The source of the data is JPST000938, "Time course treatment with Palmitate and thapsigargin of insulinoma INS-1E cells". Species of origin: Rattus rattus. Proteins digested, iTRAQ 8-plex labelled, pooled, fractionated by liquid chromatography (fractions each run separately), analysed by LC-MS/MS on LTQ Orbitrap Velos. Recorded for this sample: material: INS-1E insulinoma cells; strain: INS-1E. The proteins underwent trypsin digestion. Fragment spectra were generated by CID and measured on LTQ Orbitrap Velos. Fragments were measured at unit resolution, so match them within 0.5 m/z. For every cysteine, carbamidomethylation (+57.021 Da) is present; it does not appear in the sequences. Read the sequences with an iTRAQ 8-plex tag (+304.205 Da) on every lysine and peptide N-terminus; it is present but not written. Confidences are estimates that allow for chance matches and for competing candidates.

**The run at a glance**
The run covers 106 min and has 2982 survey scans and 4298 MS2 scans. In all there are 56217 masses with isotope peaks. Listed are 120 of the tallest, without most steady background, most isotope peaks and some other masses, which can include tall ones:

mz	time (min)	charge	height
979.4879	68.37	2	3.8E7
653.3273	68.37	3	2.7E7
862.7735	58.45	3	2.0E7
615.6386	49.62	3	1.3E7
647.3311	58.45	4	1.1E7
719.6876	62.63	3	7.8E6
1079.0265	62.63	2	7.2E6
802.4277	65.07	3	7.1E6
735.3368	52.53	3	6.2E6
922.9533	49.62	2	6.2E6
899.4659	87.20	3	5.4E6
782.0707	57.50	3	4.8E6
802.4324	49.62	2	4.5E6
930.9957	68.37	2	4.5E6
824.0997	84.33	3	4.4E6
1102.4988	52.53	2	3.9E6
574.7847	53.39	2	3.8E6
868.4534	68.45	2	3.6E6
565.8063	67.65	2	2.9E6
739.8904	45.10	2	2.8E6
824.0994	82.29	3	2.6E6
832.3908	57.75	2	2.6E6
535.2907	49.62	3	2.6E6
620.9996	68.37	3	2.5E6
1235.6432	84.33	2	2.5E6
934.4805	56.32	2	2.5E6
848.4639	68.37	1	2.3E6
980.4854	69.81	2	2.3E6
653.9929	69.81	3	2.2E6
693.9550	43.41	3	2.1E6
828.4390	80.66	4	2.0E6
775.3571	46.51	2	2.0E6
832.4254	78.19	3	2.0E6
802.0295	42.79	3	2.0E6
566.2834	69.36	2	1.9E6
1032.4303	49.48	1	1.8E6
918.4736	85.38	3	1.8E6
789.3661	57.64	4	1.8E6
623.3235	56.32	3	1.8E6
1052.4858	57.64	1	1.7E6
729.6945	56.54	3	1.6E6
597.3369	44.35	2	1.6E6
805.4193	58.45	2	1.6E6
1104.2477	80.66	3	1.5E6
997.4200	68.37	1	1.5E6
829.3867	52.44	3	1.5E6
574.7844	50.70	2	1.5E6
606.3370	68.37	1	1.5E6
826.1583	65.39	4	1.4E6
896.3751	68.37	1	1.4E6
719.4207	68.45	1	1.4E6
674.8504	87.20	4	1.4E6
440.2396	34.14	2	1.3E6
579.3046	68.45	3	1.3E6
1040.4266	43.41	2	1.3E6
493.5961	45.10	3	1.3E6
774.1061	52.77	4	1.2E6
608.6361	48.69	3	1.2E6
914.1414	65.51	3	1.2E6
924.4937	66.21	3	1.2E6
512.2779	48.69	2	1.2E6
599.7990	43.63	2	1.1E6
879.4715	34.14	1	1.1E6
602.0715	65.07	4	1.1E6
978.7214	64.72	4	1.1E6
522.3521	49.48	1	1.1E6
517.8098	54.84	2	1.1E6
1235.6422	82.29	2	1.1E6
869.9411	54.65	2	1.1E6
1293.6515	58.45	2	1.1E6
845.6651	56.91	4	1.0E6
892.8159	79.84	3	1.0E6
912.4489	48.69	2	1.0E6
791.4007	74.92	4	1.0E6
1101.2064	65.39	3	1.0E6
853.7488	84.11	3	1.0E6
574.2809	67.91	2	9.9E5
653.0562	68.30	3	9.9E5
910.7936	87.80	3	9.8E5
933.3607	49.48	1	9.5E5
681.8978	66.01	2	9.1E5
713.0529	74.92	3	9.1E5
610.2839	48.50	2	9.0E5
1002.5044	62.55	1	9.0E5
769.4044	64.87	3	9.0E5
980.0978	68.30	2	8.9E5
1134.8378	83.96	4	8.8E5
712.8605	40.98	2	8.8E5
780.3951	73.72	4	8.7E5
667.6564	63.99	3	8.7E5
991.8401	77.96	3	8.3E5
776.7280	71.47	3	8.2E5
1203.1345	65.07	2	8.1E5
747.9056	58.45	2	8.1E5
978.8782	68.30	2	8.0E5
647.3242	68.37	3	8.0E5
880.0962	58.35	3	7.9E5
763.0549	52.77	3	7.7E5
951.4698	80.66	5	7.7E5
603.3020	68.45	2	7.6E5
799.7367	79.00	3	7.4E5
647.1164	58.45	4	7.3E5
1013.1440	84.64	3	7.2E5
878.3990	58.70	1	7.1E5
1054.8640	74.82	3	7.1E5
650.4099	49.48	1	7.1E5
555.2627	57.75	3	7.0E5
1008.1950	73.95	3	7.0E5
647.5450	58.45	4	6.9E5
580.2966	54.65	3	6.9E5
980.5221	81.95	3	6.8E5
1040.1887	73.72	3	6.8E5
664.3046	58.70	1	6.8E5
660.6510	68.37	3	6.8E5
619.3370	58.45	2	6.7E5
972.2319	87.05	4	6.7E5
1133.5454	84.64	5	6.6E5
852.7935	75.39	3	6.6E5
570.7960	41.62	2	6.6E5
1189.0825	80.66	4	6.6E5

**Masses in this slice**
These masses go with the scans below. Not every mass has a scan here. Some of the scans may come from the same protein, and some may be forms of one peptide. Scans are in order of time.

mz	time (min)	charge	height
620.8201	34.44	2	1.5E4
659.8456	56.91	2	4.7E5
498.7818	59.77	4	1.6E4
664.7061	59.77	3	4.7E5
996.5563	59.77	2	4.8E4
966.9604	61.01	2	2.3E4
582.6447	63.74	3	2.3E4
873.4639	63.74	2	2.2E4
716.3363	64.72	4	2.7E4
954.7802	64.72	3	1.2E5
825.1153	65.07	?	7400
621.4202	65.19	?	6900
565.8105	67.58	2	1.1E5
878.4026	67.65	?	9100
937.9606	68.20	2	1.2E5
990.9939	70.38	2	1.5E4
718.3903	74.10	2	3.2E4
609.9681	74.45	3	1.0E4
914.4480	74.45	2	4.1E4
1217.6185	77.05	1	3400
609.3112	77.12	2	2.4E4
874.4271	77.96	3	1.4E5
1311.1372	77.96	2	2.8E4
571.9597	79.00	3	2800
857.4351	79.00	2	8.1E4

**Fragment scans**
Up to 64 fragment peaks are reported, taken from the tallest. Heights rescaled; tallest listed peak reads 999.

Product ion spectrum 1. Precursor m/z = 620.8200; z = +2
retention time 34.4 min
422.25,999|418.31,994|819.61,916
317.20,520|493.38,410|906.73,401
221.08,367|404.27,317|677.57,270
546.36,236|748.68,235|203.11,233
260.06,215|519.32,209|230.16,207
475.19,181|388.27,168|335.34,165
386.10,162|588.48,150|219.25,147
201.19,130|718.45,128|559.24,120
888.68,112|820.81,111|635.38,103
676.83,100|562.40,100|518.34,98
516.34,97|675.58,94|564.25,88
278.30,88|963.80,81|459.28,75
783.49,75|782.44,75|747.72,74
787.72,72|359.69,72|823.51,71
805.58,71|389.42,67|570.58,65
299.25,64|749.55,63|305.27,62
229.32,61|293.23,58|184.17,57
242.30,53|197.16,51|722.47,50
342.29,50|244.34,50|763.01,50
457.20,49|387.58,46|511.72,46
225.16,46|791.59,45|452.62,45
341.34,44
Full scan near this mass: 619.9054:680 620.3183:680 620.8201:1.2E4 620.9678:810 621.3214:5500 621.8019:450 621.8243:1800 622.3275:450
Peak labels: 221.08: y2 +DS, 278.30: y3 +G, 335.34: y4 +G, 422.25: y5 +S, 493.38: y6 +A, 564.25: y7 +A, 635.38: y8 +A, 722.47: y9 +S, 823.51: y10 +T, 418.31: b1 +I, 519.32: b2 +T, 677.57: b4 +SA, 748.68: b5 +A, 819.61: b6 +A, 906.73: b7 +S, 963.80: b8 +G, 203.11: y2-H2O, 317.20: y4-H2O, 546.36: y7-H2O, 805.58: y10-H2O, 588.48: b3-H2O, 888.68: b7-H2O, 791.59: a6, 749.55: b5 M+1, 820.81: b6 M+1
Possible identities: {"ITSAAASGGDS": "99%"}
Protein: GRAM domain containing 4 (Gramd4, A0ABK0L2H7, Rattus norvegicus)

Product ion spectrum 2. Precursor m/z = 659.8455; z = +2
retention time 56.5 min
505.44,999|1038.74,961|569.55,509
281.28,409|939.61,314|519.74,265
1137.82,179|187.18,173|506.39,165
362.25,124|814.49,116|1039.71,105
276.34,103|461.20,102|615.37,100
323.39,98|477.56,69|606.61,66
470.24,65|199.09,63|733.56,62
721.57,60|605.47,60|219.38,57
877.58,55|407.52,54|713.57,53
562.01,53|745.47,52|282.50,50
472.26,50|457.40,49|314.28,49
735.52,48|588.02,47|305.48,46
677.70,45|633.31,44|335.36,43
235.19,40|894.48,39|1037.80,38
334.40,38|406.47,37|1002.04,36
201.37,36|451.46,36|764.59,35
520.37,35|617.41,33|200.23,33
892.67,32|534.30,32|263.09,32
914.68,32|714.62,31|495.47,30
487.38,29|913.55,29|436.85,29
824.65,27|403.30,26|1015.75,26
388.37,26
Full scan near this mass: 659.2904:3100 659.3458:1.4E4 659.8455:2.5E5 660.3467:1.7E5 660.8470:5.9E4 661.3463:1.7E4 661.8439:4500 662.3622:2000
Peak labels: 281.28: y2 +VY, 495.47: y4 +DV, 713.57: y6 +AM[+15.9949], 814.49: y7 +T, 913.55: y8 +V, 406.47: b1 +T, 505.44: b2 +V, 606.61: b3 +T, 824.65: b5 +AM[+15.9949], 939.61: b6 +D, 1038.74: b7 +V, 1137.82: b8 +V, 362.25: y3-H2O, 487.38: b2-H2O, 506.39: b2 M+1, 714.62: y6 M+1, 1039.71: b7 M+1
Possible identities: {"TVTAM[+15.9949]DVVY": "99%"}
Protein: Histone H4 (H4c2, P62804, Rattus norvegicus)

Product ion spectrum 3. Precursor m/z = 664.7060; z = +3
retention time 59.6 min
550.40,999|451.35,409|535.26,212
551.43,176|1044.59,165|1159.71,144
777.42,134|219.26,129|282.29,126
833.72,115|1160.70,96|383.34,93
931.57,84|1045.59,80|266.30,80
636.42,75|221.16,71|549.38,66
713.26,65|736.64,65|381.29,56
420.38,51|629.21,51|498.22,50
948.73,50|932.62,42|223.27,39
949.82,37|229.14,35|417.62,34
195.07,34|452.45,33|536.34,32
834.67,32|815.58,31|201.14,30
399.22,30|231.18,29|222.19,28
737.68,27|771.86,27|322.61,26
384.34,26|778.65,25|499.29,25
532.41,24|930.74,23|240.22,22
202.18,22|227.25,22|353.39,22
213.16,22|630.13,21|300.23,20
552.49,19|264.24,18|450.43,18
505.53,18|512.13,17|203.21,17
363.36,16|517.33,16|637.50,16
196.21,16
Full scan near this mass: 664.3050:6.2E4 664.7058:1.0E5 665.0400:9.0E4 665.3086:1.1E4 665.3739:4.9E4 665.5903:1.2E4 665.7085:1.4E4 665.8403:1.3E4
Peak labels: 451.35: y1 +K, 550.40: y2 +V, 736.64: y4 +SV, 833.72: y5 +P, 948.73: y6 +D, 420.38: b1 +D, 777.42: b4 +LED, 931.57: b6 +PG, 1044.59: b7 +I, 1159.71: b8 +D, 815.58: y5-H2O, 452.45: y1 M+1, 551.43: y2 M+1, 737.68: y4 M+1, 834.67: y5 M+1, 932.62: b6 M+1, 949.82: y6 M+1, 1045.59: b7 M+1, 1160.70: b8 M+1
Possible identities: {"DLEDPGIDPSVVK": "99%"}
Protein: Dystonin (Dst, A0A8I5ZQD4, Rattus norvegicus)

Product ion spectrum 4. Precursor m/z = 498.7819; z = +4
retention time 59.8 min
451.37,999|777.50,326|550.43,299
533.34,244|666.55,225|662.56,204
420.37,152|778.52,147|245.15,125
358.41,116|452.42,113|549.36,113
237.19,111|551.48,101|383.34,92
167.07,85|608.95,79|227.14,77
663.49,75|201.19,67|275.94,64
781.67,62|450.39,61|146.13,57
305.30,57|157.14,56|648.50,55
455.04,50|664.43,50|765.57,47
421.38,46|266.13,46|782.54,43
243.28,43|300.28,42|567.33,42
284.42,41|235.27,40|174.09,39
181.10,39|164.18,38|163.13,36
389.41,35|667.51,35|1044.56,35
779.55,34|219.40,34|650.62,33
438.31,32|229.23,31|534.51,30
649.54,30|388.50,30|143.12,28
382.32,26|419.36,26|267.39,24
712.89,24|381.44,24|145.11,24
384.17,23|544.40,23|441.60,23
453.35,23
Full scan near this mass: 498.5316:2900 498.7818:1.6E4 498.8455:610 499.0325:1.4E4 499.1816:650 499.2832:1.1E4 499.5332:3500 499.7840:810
Same neutral mass as scan 3, in a different charge state and at about the same time. Recurring here: that scan's b1, b4, b7, y1 and y2.
Peak labels: 451.37: y1 +K, 550.43: y2 +V, 420.37: b1 +D, 533.34: b2 +L, 662.56: b3 +E, 777.50: b4 +D, 1044.56: b7 +PGI, 421.38: b1 M+1, 452.42: y1 M+1, 534.51: b2 M+1, 551.48: y2 M+1, 778.52: b4 M+1
Possible identities: {"DLEDPGIDPSVVK": "99%"}
Protein: Dystonin (Dst, A0A8I5ZQD4, Rattus norvegicus)

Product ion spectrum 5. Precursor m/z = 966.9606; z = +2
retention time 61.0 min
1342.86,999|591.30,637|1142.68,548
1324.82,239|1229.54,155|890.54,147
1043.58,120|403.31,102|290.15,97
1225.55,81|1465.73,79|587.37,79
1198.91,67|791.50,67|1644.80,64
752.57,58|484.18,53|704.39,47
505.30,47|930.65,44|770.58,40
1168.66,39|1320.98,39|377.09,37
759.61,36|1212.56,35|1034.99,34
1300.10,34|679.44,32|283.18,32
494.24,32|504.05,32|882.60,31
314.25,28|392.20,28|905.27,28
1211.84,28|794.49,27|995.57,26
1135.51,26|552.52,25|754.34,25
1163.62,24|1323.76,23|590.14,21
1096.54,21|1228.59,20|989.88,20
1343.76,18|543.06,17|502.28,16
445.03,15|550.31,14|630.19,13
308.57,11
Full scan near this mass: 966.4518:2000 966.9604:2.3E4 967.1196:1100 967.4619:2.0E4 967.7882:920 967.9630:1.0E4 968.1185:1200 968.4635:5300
Peak labels: 494.24: y4, 591.30: y5 +P, 704.39: y6 +L, 791.50: y7 +S, 890.54: y8 +V, 1163.62: y11 +SSV, 1465.73: y14 +SSQ, 770.58: b4, 1043.58: b7 +SSV, 1142.68: b8 +V, 1229.54: b9 +S, 1342.86: b10 +L, 752.57: b4-H2O, 1211.84: b9-H2O, 1324.82: b10-H2O, 1343.76: b10 M+1
Possible identities: {"YSSQSSVVSLPDCEA": "99%"}
Protein: MHC class Ib alpha chain (O78087, Rattus norvegicus)

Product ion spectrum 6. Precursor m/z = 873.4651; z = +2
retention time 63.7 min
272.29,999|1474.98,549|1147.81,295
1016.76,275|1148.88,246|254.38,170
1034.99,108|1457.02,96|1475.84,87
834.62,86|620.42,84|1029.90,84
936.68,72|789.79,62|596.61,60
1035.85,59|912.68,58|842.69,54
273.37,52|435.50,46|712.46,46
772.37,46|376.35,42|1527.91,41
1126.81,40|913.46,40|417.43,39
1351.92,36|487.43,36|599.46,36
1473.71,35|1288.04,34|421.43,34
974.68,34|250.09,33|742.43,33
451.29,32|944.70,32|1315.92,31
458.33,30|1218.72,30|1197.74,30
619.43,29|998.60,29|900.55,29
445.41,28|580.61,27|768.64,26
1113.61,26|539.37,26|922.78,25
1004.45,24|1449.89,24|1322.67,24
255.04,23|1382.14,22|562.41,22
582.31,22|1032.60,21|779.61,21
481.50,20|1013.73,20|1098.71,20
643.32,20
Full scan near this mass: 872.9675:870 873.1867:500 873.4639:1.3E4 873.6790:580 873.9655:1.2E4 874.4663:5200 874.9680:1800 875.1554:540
Peak labels: 272.29: y2 +PR, 599.46: y5 +PDD, 712.46: y6 +L, 912.68: y8 +SI, 1126.81: y10 +TI, 376.35: b1 +A, 620.42: b3 +ED, 834.62: b5 +TI, 1147.81: b8 +SIL, 1474.98: b11 +PDD, 254.38: y2-H2O, 582.31: y5-NH3, 487.43: b2-H2O, 1016.76: b7-H2O, 1457.02: b11-H2O, 1148.88: b8 M+1, 1475.84: b11 M+1
Possible identities: {"AEDTISILPDDPR": "98%"}
Protein: Protein Churchill (Churc1, F7FBS9, Rattus norvegicus)

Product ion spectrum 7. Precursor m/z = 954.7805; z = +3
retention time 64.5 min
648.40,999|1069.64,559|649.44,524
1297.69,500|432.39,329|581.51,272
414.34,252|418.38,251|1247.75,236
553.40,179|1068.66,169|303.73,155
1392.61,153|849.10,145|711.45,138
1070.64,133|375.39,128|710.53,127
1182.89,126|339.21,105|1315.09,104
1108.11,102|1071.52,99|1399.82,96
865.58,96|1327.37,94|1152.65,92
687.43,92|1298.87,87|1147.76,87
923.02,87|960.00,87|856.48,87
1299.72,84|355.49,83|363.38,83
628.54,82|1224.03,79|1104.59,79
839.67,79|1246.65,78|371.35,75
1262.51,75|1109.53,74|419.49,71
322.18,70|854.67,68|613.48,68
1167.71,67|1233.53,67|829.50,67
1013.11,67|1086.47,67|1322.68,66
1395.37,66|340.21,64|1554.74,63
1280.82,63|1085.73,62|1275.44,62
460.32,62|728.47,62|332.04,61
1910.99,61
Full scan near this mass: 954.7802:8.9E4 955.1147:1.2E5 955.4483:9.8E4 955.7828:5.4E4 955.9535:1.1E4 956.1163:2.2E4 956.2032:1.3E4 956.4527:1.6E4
Peak labels: 375.39: y3 +TVR, 432.39: y4 +G, 648.40: y6 +SE, 1167.71: y10, 418.38: b1 +L, 581.51: b2 +Y, 710.53: b3 +E, 1069.64: b6 +EDD, 1297.69: b8 +LD, 1108.11: b15++, 414.34: y4-H2O, 553.40: a2, 419.49: b1 M+1, 649.44: y6 M+1, 1070.64: b6 M+1, 1298.87: b8 M+1
Possible identities: {"LYEEDDLDRLEQM[+15.9949]EDSEGTVR": "99%"}
Protein: PPFIA binding protein 1 (Ppfibp1, A0A8I6ATF2, Rattus norvegicus)

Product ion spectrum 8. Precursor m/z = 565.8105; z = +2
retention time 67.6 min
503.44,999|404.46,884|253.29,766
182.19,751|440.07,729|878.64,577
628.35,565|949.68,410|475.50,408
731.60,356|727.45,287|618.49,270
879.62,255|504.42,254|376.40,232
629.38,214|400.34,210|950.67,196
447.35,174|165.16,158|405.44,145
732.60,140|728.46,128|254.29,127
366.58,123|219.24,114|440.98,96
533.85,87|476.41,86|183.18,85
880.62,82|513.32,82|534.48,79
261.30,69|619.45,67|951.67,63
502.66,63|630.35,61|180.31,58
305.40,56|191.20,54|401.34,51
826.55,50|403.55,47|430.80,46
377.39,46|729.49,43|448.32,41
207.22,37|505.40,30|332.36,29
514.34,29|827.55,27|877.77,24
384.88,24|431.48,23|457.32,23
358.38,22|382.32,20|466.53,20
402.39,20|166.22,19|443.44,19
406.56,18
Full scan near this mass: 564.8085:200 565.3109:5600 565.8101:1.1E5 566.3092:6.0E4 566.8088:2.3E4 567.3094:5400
Peak labels: 182.19: y1 +Y, 253.29: y2 +A, 400.34: y3 +M[+15.9949], 513.32: y4 +L, 628.35: y5 +D, 727.45: y6 +V, 404.46: b1 +V, 503.44: b2 +V, 618.49: b3 +D, 731.60: b4 +L, 878.64: b5 +M[+15.9949], 949.68: b6 +A, 165.16: y1-NH3, 382.32: y3-H2O, 376.40: a1, 475.50: a2, 401.34: y3 M+1, 405.44: b1 M+1, 504.42: b2 M+1, 514.34: y4 M+1, 619.45: b3 M+1, 629.38: y5 M+1, 728.46: y6 M+1, 732.60: b4 M+1, 879.62: b5 M+1, 950.67: b6 M+1
Possible identities: {"VVDLM[+15.9949]AY": "90%"}
Protein: Glyceraldehyde-3-phosphate dehydrogenase (Gapdh, P04797, Rattus norvegicus)

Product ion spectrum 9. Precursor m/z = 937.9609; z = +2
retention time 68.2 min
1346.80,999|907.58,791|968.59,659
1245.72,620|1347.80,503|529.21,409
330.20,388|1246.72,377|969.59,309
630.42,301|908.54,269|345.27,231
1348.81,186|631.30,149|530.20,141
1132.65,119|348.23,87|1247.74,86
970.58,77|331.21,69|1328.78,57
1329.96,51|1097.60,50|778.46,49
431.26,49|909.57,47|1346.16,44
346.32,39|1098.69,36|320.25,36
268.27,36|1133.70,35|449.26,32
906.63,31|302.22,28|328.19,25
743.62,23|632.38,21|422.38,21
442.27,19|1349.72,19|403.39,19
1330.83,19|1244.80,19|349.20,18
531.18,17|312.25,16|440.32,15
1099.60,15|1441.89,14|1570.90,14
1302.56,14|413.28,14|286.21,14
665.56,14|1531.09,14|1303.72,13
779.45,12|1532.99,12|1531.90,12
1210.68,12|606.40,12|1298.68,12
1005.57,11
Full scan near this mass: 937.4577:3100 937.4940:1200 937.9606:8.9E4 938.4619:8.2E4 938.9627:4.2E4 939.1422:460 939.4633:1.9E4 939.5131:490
Peak labels: -
Possible identities: no peptide assigned

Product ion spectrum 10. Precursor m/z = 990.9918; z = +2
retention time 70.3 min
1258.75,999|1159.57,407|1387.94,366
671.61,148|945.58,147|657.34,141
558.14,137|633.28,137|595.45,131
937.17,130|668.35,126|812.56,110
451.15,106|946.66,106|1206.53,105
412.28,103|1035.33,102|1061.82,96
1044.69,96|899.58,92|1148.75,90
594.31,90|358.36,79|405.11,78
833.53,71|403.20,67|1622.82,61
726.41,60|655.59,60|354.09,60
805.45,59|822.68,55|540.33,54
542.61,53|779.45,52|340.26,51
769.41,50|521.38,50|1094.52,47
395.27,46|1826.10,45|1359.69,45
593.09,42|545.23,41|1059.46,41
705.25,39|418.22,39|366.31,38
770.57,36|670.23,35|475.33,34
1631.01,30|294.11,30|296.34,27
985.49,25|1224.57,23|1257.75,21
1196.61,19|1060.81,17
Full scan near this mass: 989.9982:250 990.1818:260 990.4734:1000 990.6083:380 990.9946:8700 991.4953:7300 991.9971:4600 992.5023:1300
Peak labels: 294.11: y2 +QF, 594.31: y5 +GNE, 1035.33: y9, 1148.75: y10 +I, 418.22: b1 +L, 475.33: b2 +G, 833.53: b5 +EDN, 1060.81: b7 +IN, 1159.57: b8 +V, 1258.75: b9 +V, 1387.94: b10 +E, 405.11: y3-H2O, 705.25: y6-H2O, 1359.69: y12-H2O
Possible identities: {"LGEDNINVVEGNEQF": "99%"}
Protein: Serine protease 1 (PRSS1, P00760, Bos taurus), a common contaminant

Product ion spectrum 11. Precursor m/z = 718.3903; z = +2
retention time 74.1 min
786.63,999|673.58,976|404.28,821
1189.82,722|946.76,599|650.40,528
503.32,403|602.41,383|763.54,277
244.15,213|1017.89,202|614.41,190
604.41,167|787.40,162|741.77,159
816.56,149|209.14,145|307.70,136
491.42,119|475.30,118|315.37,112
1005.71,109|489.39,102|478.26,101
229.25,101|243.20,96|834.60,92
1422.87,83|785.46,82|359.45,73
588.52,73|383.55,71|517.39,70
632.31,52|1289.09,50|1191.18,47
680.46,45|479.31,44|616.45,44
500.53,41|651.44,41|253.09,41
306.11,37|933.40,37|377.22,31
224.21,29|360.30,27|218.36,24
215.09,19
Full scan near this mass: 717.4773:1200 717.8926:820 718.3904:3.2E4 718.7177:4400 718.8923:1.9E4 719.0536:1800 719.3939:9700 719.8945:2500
Peak labels: 650.40: y6, 763.54: y7 +I, 834.60: y8 +A, 489.39: b2 +AL, 602.41: b3 +L, 673.58: b4 +A, 786.63: b5 +I, 946.76: b6 +C, 1017.89: b7 +A, 1189.82: b9 +GD, 1289.09: b10 +V, 229.25: y2-H2O, 632.31: y6-H2O, 816.56: y8-H2O, 651.44: y6 M+1
Possible identities: {"ALLAICAGDVE": "99%"}
Protein: Annexin A10 (Anxa10, A0ABK0L9T9, Rattus norvegicus)

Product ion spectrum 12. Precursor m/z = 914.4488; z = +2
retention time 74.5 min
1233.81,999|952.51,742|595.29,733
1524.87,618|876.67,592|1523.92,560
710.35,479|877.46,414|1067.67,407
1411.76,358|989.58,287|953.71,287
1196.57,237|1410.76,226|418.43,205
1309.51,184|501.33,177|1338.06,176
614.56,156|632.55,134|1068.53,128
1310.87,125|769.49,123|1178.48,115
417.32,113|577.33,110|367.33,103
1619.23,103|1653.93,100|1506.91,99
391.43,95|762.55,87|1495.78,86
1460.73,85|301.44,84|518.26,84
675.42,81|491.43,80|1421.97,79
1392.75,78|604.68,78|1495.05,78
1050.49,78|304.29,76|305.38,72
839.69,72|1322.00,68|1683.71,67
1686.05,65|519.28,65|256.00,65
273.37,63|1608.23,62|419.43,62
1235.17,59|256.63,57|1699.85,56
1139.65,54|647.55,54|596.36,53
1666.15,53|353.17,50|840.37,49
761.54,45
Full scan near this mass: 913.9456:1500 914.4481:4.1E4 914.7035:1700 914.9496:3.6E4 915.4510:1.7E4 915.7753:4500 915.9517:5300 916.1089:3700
Peak labels: 595.29: y4, 710.35: y5 +D, 952.51: y7 +LE, 1067.67: y8 +D, 1196.57: y9 +E, 1410.76: y11 +TL, 418.43: b1 +L, 632.55: b3 +TL, 761.54: b4 +E, 876.67: b5 +D, 989.58: b6 +L, 1233.81: b8 +ED, 1653.93: b11 +SW[+31.9898]D, 273.37: y2-NH3, 577.33: y4-H2O, 1050.49: y8-NH3, 1178.48: y9-H2O, 1392.75: y11-H2O, 501.33: b2-H2O, 614.56: b3-H2O, 491.43: a2, 604.68: a3, 419.43: b1 M+1, 596.36: y4 M+1, 953.71: y7 M+1, 1068.53: y8 M+1
Possible identities: {"LTLEDLEDSW[+31.9898]DR": "85%"}
Protein: Pre-mRNA-processing-splicing factor 8 (Prpf8, G3V6H2, Rattus norvegicus)

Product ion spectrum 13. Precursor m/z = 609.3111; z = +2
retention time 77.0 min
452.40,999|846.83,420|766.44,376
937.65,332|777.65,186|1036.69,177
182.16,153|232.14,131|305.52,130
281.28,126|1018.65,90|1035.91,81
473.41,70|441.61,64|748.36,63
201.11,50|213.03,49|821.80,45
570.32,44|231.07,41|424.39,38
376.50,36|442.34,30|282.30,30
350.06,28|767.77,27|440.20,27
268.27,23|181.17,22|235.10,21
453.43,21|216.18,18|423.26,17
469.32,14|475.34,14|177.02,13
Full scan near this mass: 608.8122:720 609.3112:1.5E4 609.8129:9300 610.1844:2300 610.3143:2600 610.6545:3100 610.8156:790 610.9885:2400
Peak labels: 182.16: y1 +Y, 281.28: y2 +V, 766.44: y6, 452.40: b1 +F, 777.65: b4 +PDL, 937.65: b5 +C, 1036.69: b6 +V, 423.26: y3-H2O, 748.36: y6-H2O, 1018.65: b6-H2O, 424.39: a1, 453.43: b1 M+1
Possible identities: {"FPDLCVY": "95%"}
Protein: EFR3 homolog A (Efr3a, A0ABK0LXL3, Rattus norvegicus)

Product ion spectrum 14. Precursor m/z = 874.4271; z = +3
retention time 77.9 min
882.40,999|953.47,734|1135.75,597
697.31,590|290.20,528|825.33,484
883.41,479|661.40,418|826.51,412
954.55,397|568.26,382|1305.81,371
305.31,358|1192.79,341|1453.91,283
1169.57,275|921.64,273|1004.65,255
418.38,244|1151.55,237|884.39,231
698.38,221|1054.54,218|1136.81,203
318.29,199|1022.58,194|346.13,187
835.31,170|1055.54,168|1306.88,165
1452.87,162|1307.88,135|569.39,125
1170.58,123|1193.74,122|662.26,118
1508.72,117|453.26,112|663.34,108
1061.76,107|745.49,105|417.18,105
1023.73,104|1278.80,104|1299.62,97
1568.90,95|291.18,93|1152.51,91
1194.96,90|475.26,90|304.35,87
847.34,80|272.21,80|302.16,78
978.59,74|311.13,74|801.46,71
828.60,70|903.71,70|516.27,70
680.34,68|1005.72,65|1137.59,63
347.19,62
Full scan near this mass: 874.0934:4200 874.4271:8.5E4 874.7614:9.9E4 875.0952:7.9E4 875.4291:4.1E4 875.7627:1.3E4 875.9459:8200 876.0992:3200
Peak labels: 290.20: y2 +DR, 453.26: y3 +Y, 568.26: y4 +D, 697.31: y5 +E, 825.33: y6 +Q, 882.40: y7 +G, 953.47: y8 +A, 1054.54: y9 +T, 1169.57: y10 +D, 418.38: b1 +I, 475.26: b2 +G, 661.40: b4 +GE, 921.64: b6 +PY, 1022.58: b7 +T, 1135.75: b8 +L, 1192.79: b9 +G, 1305.81: b10 +L, 1452.87: b11 +F, 835.31: b13++ +DT, 272.21: y2-H2O, 680.34: y5-NH3, 1151.55: y10-H2O, 1299.62: y11-NH3, 903.71: b6-H2O, 1004.65: b7-H2O, 569.39: y4 M+1, 662.26: b4 M+1, 698.38: y5 M+1, 883.41: y7 M+1, 954.55: y8 M+1, 1005.72: b7-H2O M+1, 1023.73: b7 M+1, 1055.54: y9 M+1, 1136.81: b8 M+1, 1152.51: y10-H2O M+1, 1170.58: y10 M+1, 1193.74: b9 M+1, 1306.88: b10 M+1
Possible identities: {"IGGEPYTLGLFDTAGQEDYDR": "99%"}
Protein: Cell division control protein 42 homolog (Cdc42, Q8CFN2, Rattus norvegicus)

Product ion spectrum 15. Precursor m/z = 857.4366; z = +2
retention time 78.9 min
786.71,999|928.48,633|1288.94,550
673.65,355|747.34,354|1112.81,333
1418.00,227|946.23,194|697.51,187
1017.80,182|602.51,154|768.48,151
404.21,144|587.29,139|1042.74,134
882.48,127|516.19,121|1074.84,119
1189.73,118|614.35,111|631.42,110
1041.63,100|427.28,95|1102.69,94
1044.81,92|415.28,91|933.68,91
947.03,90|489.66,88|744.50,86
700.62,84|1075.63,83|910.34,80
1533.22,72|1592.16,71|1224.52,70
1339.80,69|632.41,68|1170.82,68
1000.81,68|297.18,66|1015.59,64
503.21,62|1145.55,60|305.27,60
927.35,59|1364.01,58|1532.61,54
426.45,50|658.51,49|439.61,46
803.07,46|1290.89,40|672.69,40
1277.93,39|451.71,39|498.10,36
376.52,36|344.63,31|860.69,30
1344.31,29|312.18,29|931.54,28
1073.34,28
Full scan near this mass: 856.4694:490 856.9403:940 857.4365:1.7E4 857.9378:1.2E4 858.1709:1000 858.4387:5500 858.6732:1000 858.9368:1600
Relative to scan 11, the neutral mass is about 278.09 Da heavier. Shared peaks include that scan's b2, b3, b4, b5, b7, b9 and b10. Shifted by that mass: scan 11's y6 to 928.48 (y8 here), y7 to 1041.63 (y9 here), y8 to 1112.81 (y10 here).
Peak labels: 297.18: y2 +DY, 426.45: y3 +E, 697.51: y6 +GDV, 768.48: y7 +A, 928.48: y8 +C, 1041.63: y9 +I, 1112.81: y10 +A, 376.52: b1 +A, 489.66: b2 +L, 602.51: b3 +L, 673.65: b4 +A, 786.71: b5 +I, 1017.80: b7 +CA, 1074.84: b8 +G, 1189.73: b9 +D, 1288.94: b10 +V, 1418.00: b11 +E, 1000.81: b7-NH3
Possible identities: {"ALLAICAGDVEDY": "99%"}
Protein: Annexin A10 (Anxa10, A0ABK0L9T9, Rattus norvegicus)

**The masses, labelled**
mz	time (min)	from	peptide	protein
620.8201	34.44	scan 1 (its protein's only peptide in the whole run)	ITSAAASGGDS	Gramd4 (rests on one peptide)
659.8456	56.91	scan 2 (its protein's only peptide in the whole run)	TVTAM[+15.9949]DVVY	H4c2 (rests on one peptide)
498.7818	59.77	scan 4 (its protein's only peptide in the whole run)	DLEDPGIDPSVVK	Dst (rests on one peptide)
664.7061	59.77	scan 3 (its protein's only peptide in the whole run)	DLEDPGIDPSVVK	Dst (rests on one peptide)
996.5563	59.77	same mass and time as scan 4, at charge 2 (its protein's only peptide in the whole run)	DLEDPGIDPSVVK	Dst (rests on one peptide)
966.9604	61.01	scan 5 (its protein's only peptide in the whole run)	YSSQSSVVSLPDCEA	MHC class Ib alpha chain (O78087) (rests on one peptide)
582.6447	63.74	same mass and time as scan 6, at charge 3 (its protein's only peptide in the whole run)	AEDTISILPDDPR	Churc1 (rests on one peptide)
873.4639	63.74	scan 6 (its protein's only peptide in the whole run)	AEDTISILPDDPR	Churc1 (rests on one peptide)
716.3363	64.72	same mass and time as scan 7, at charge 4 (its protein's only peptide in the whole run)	LYEEDDLDRLEQM[+15.9949]EDSEGTVR	Ppfibp1 (rests on one peptide)
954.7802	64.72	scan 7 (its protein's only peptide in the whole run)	LYEEDDLDRLEQM[+15.9949]EDSEGTVR	Ppfibp1 (rests on one peptide)
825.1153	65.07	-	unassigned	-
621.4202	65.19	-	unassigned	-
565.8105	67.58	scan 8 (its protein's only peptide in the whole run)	VVDLM[+15.9949]AY	Gapdh (rests on one peptide)
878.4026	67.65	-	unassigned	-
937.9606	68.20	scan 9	unassigned	-
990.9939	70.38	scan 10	LGEDNINVVEGNEQF	PRSS1 of Bos taurus, a contaminant
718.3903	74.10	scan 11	ALLAICAGDVE	Anxa10
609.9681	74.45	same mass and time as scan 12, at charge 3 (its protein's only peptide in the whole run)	LTLEDLEDSW[+31.9898]DR	Prpf8 (rests on one peptide)
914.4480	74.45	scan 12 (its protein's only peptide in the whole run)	LTLEDLEDSW[+31.9898]DR	Prpf8 (rests on one peptide)
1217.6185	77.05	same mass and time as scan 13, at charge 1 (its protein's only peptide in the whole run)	FPDLCVY	Efr3a (rests on one peptide)
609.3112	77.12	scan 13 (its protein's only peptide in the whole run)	FPDLCVY	Efr3a (rests on one peptide)
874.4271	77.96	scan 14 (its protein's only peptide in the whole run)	IGGEPYTLGLFDTAGQEDYDR	Cdc42 (rests on one peptide)
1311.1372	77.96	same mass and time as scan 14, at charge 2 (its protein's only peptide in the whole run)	IGGEPYTLGLFDTAGQEDYDR	Cdc42 (rests on one peptide)
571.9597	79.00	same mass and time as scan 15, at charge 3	ALLAICAGDVEDY	Anxa10
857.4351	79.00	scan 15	ALLAICAGDVEDY	Anxa10

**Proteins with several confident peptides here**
- Scans 11 and 15: 2 peptides of Annexin A10 (Anxa10, A0ABK0L9T9, Rattus norvegicus). These scans cover residues 317-329 of its 329 residues.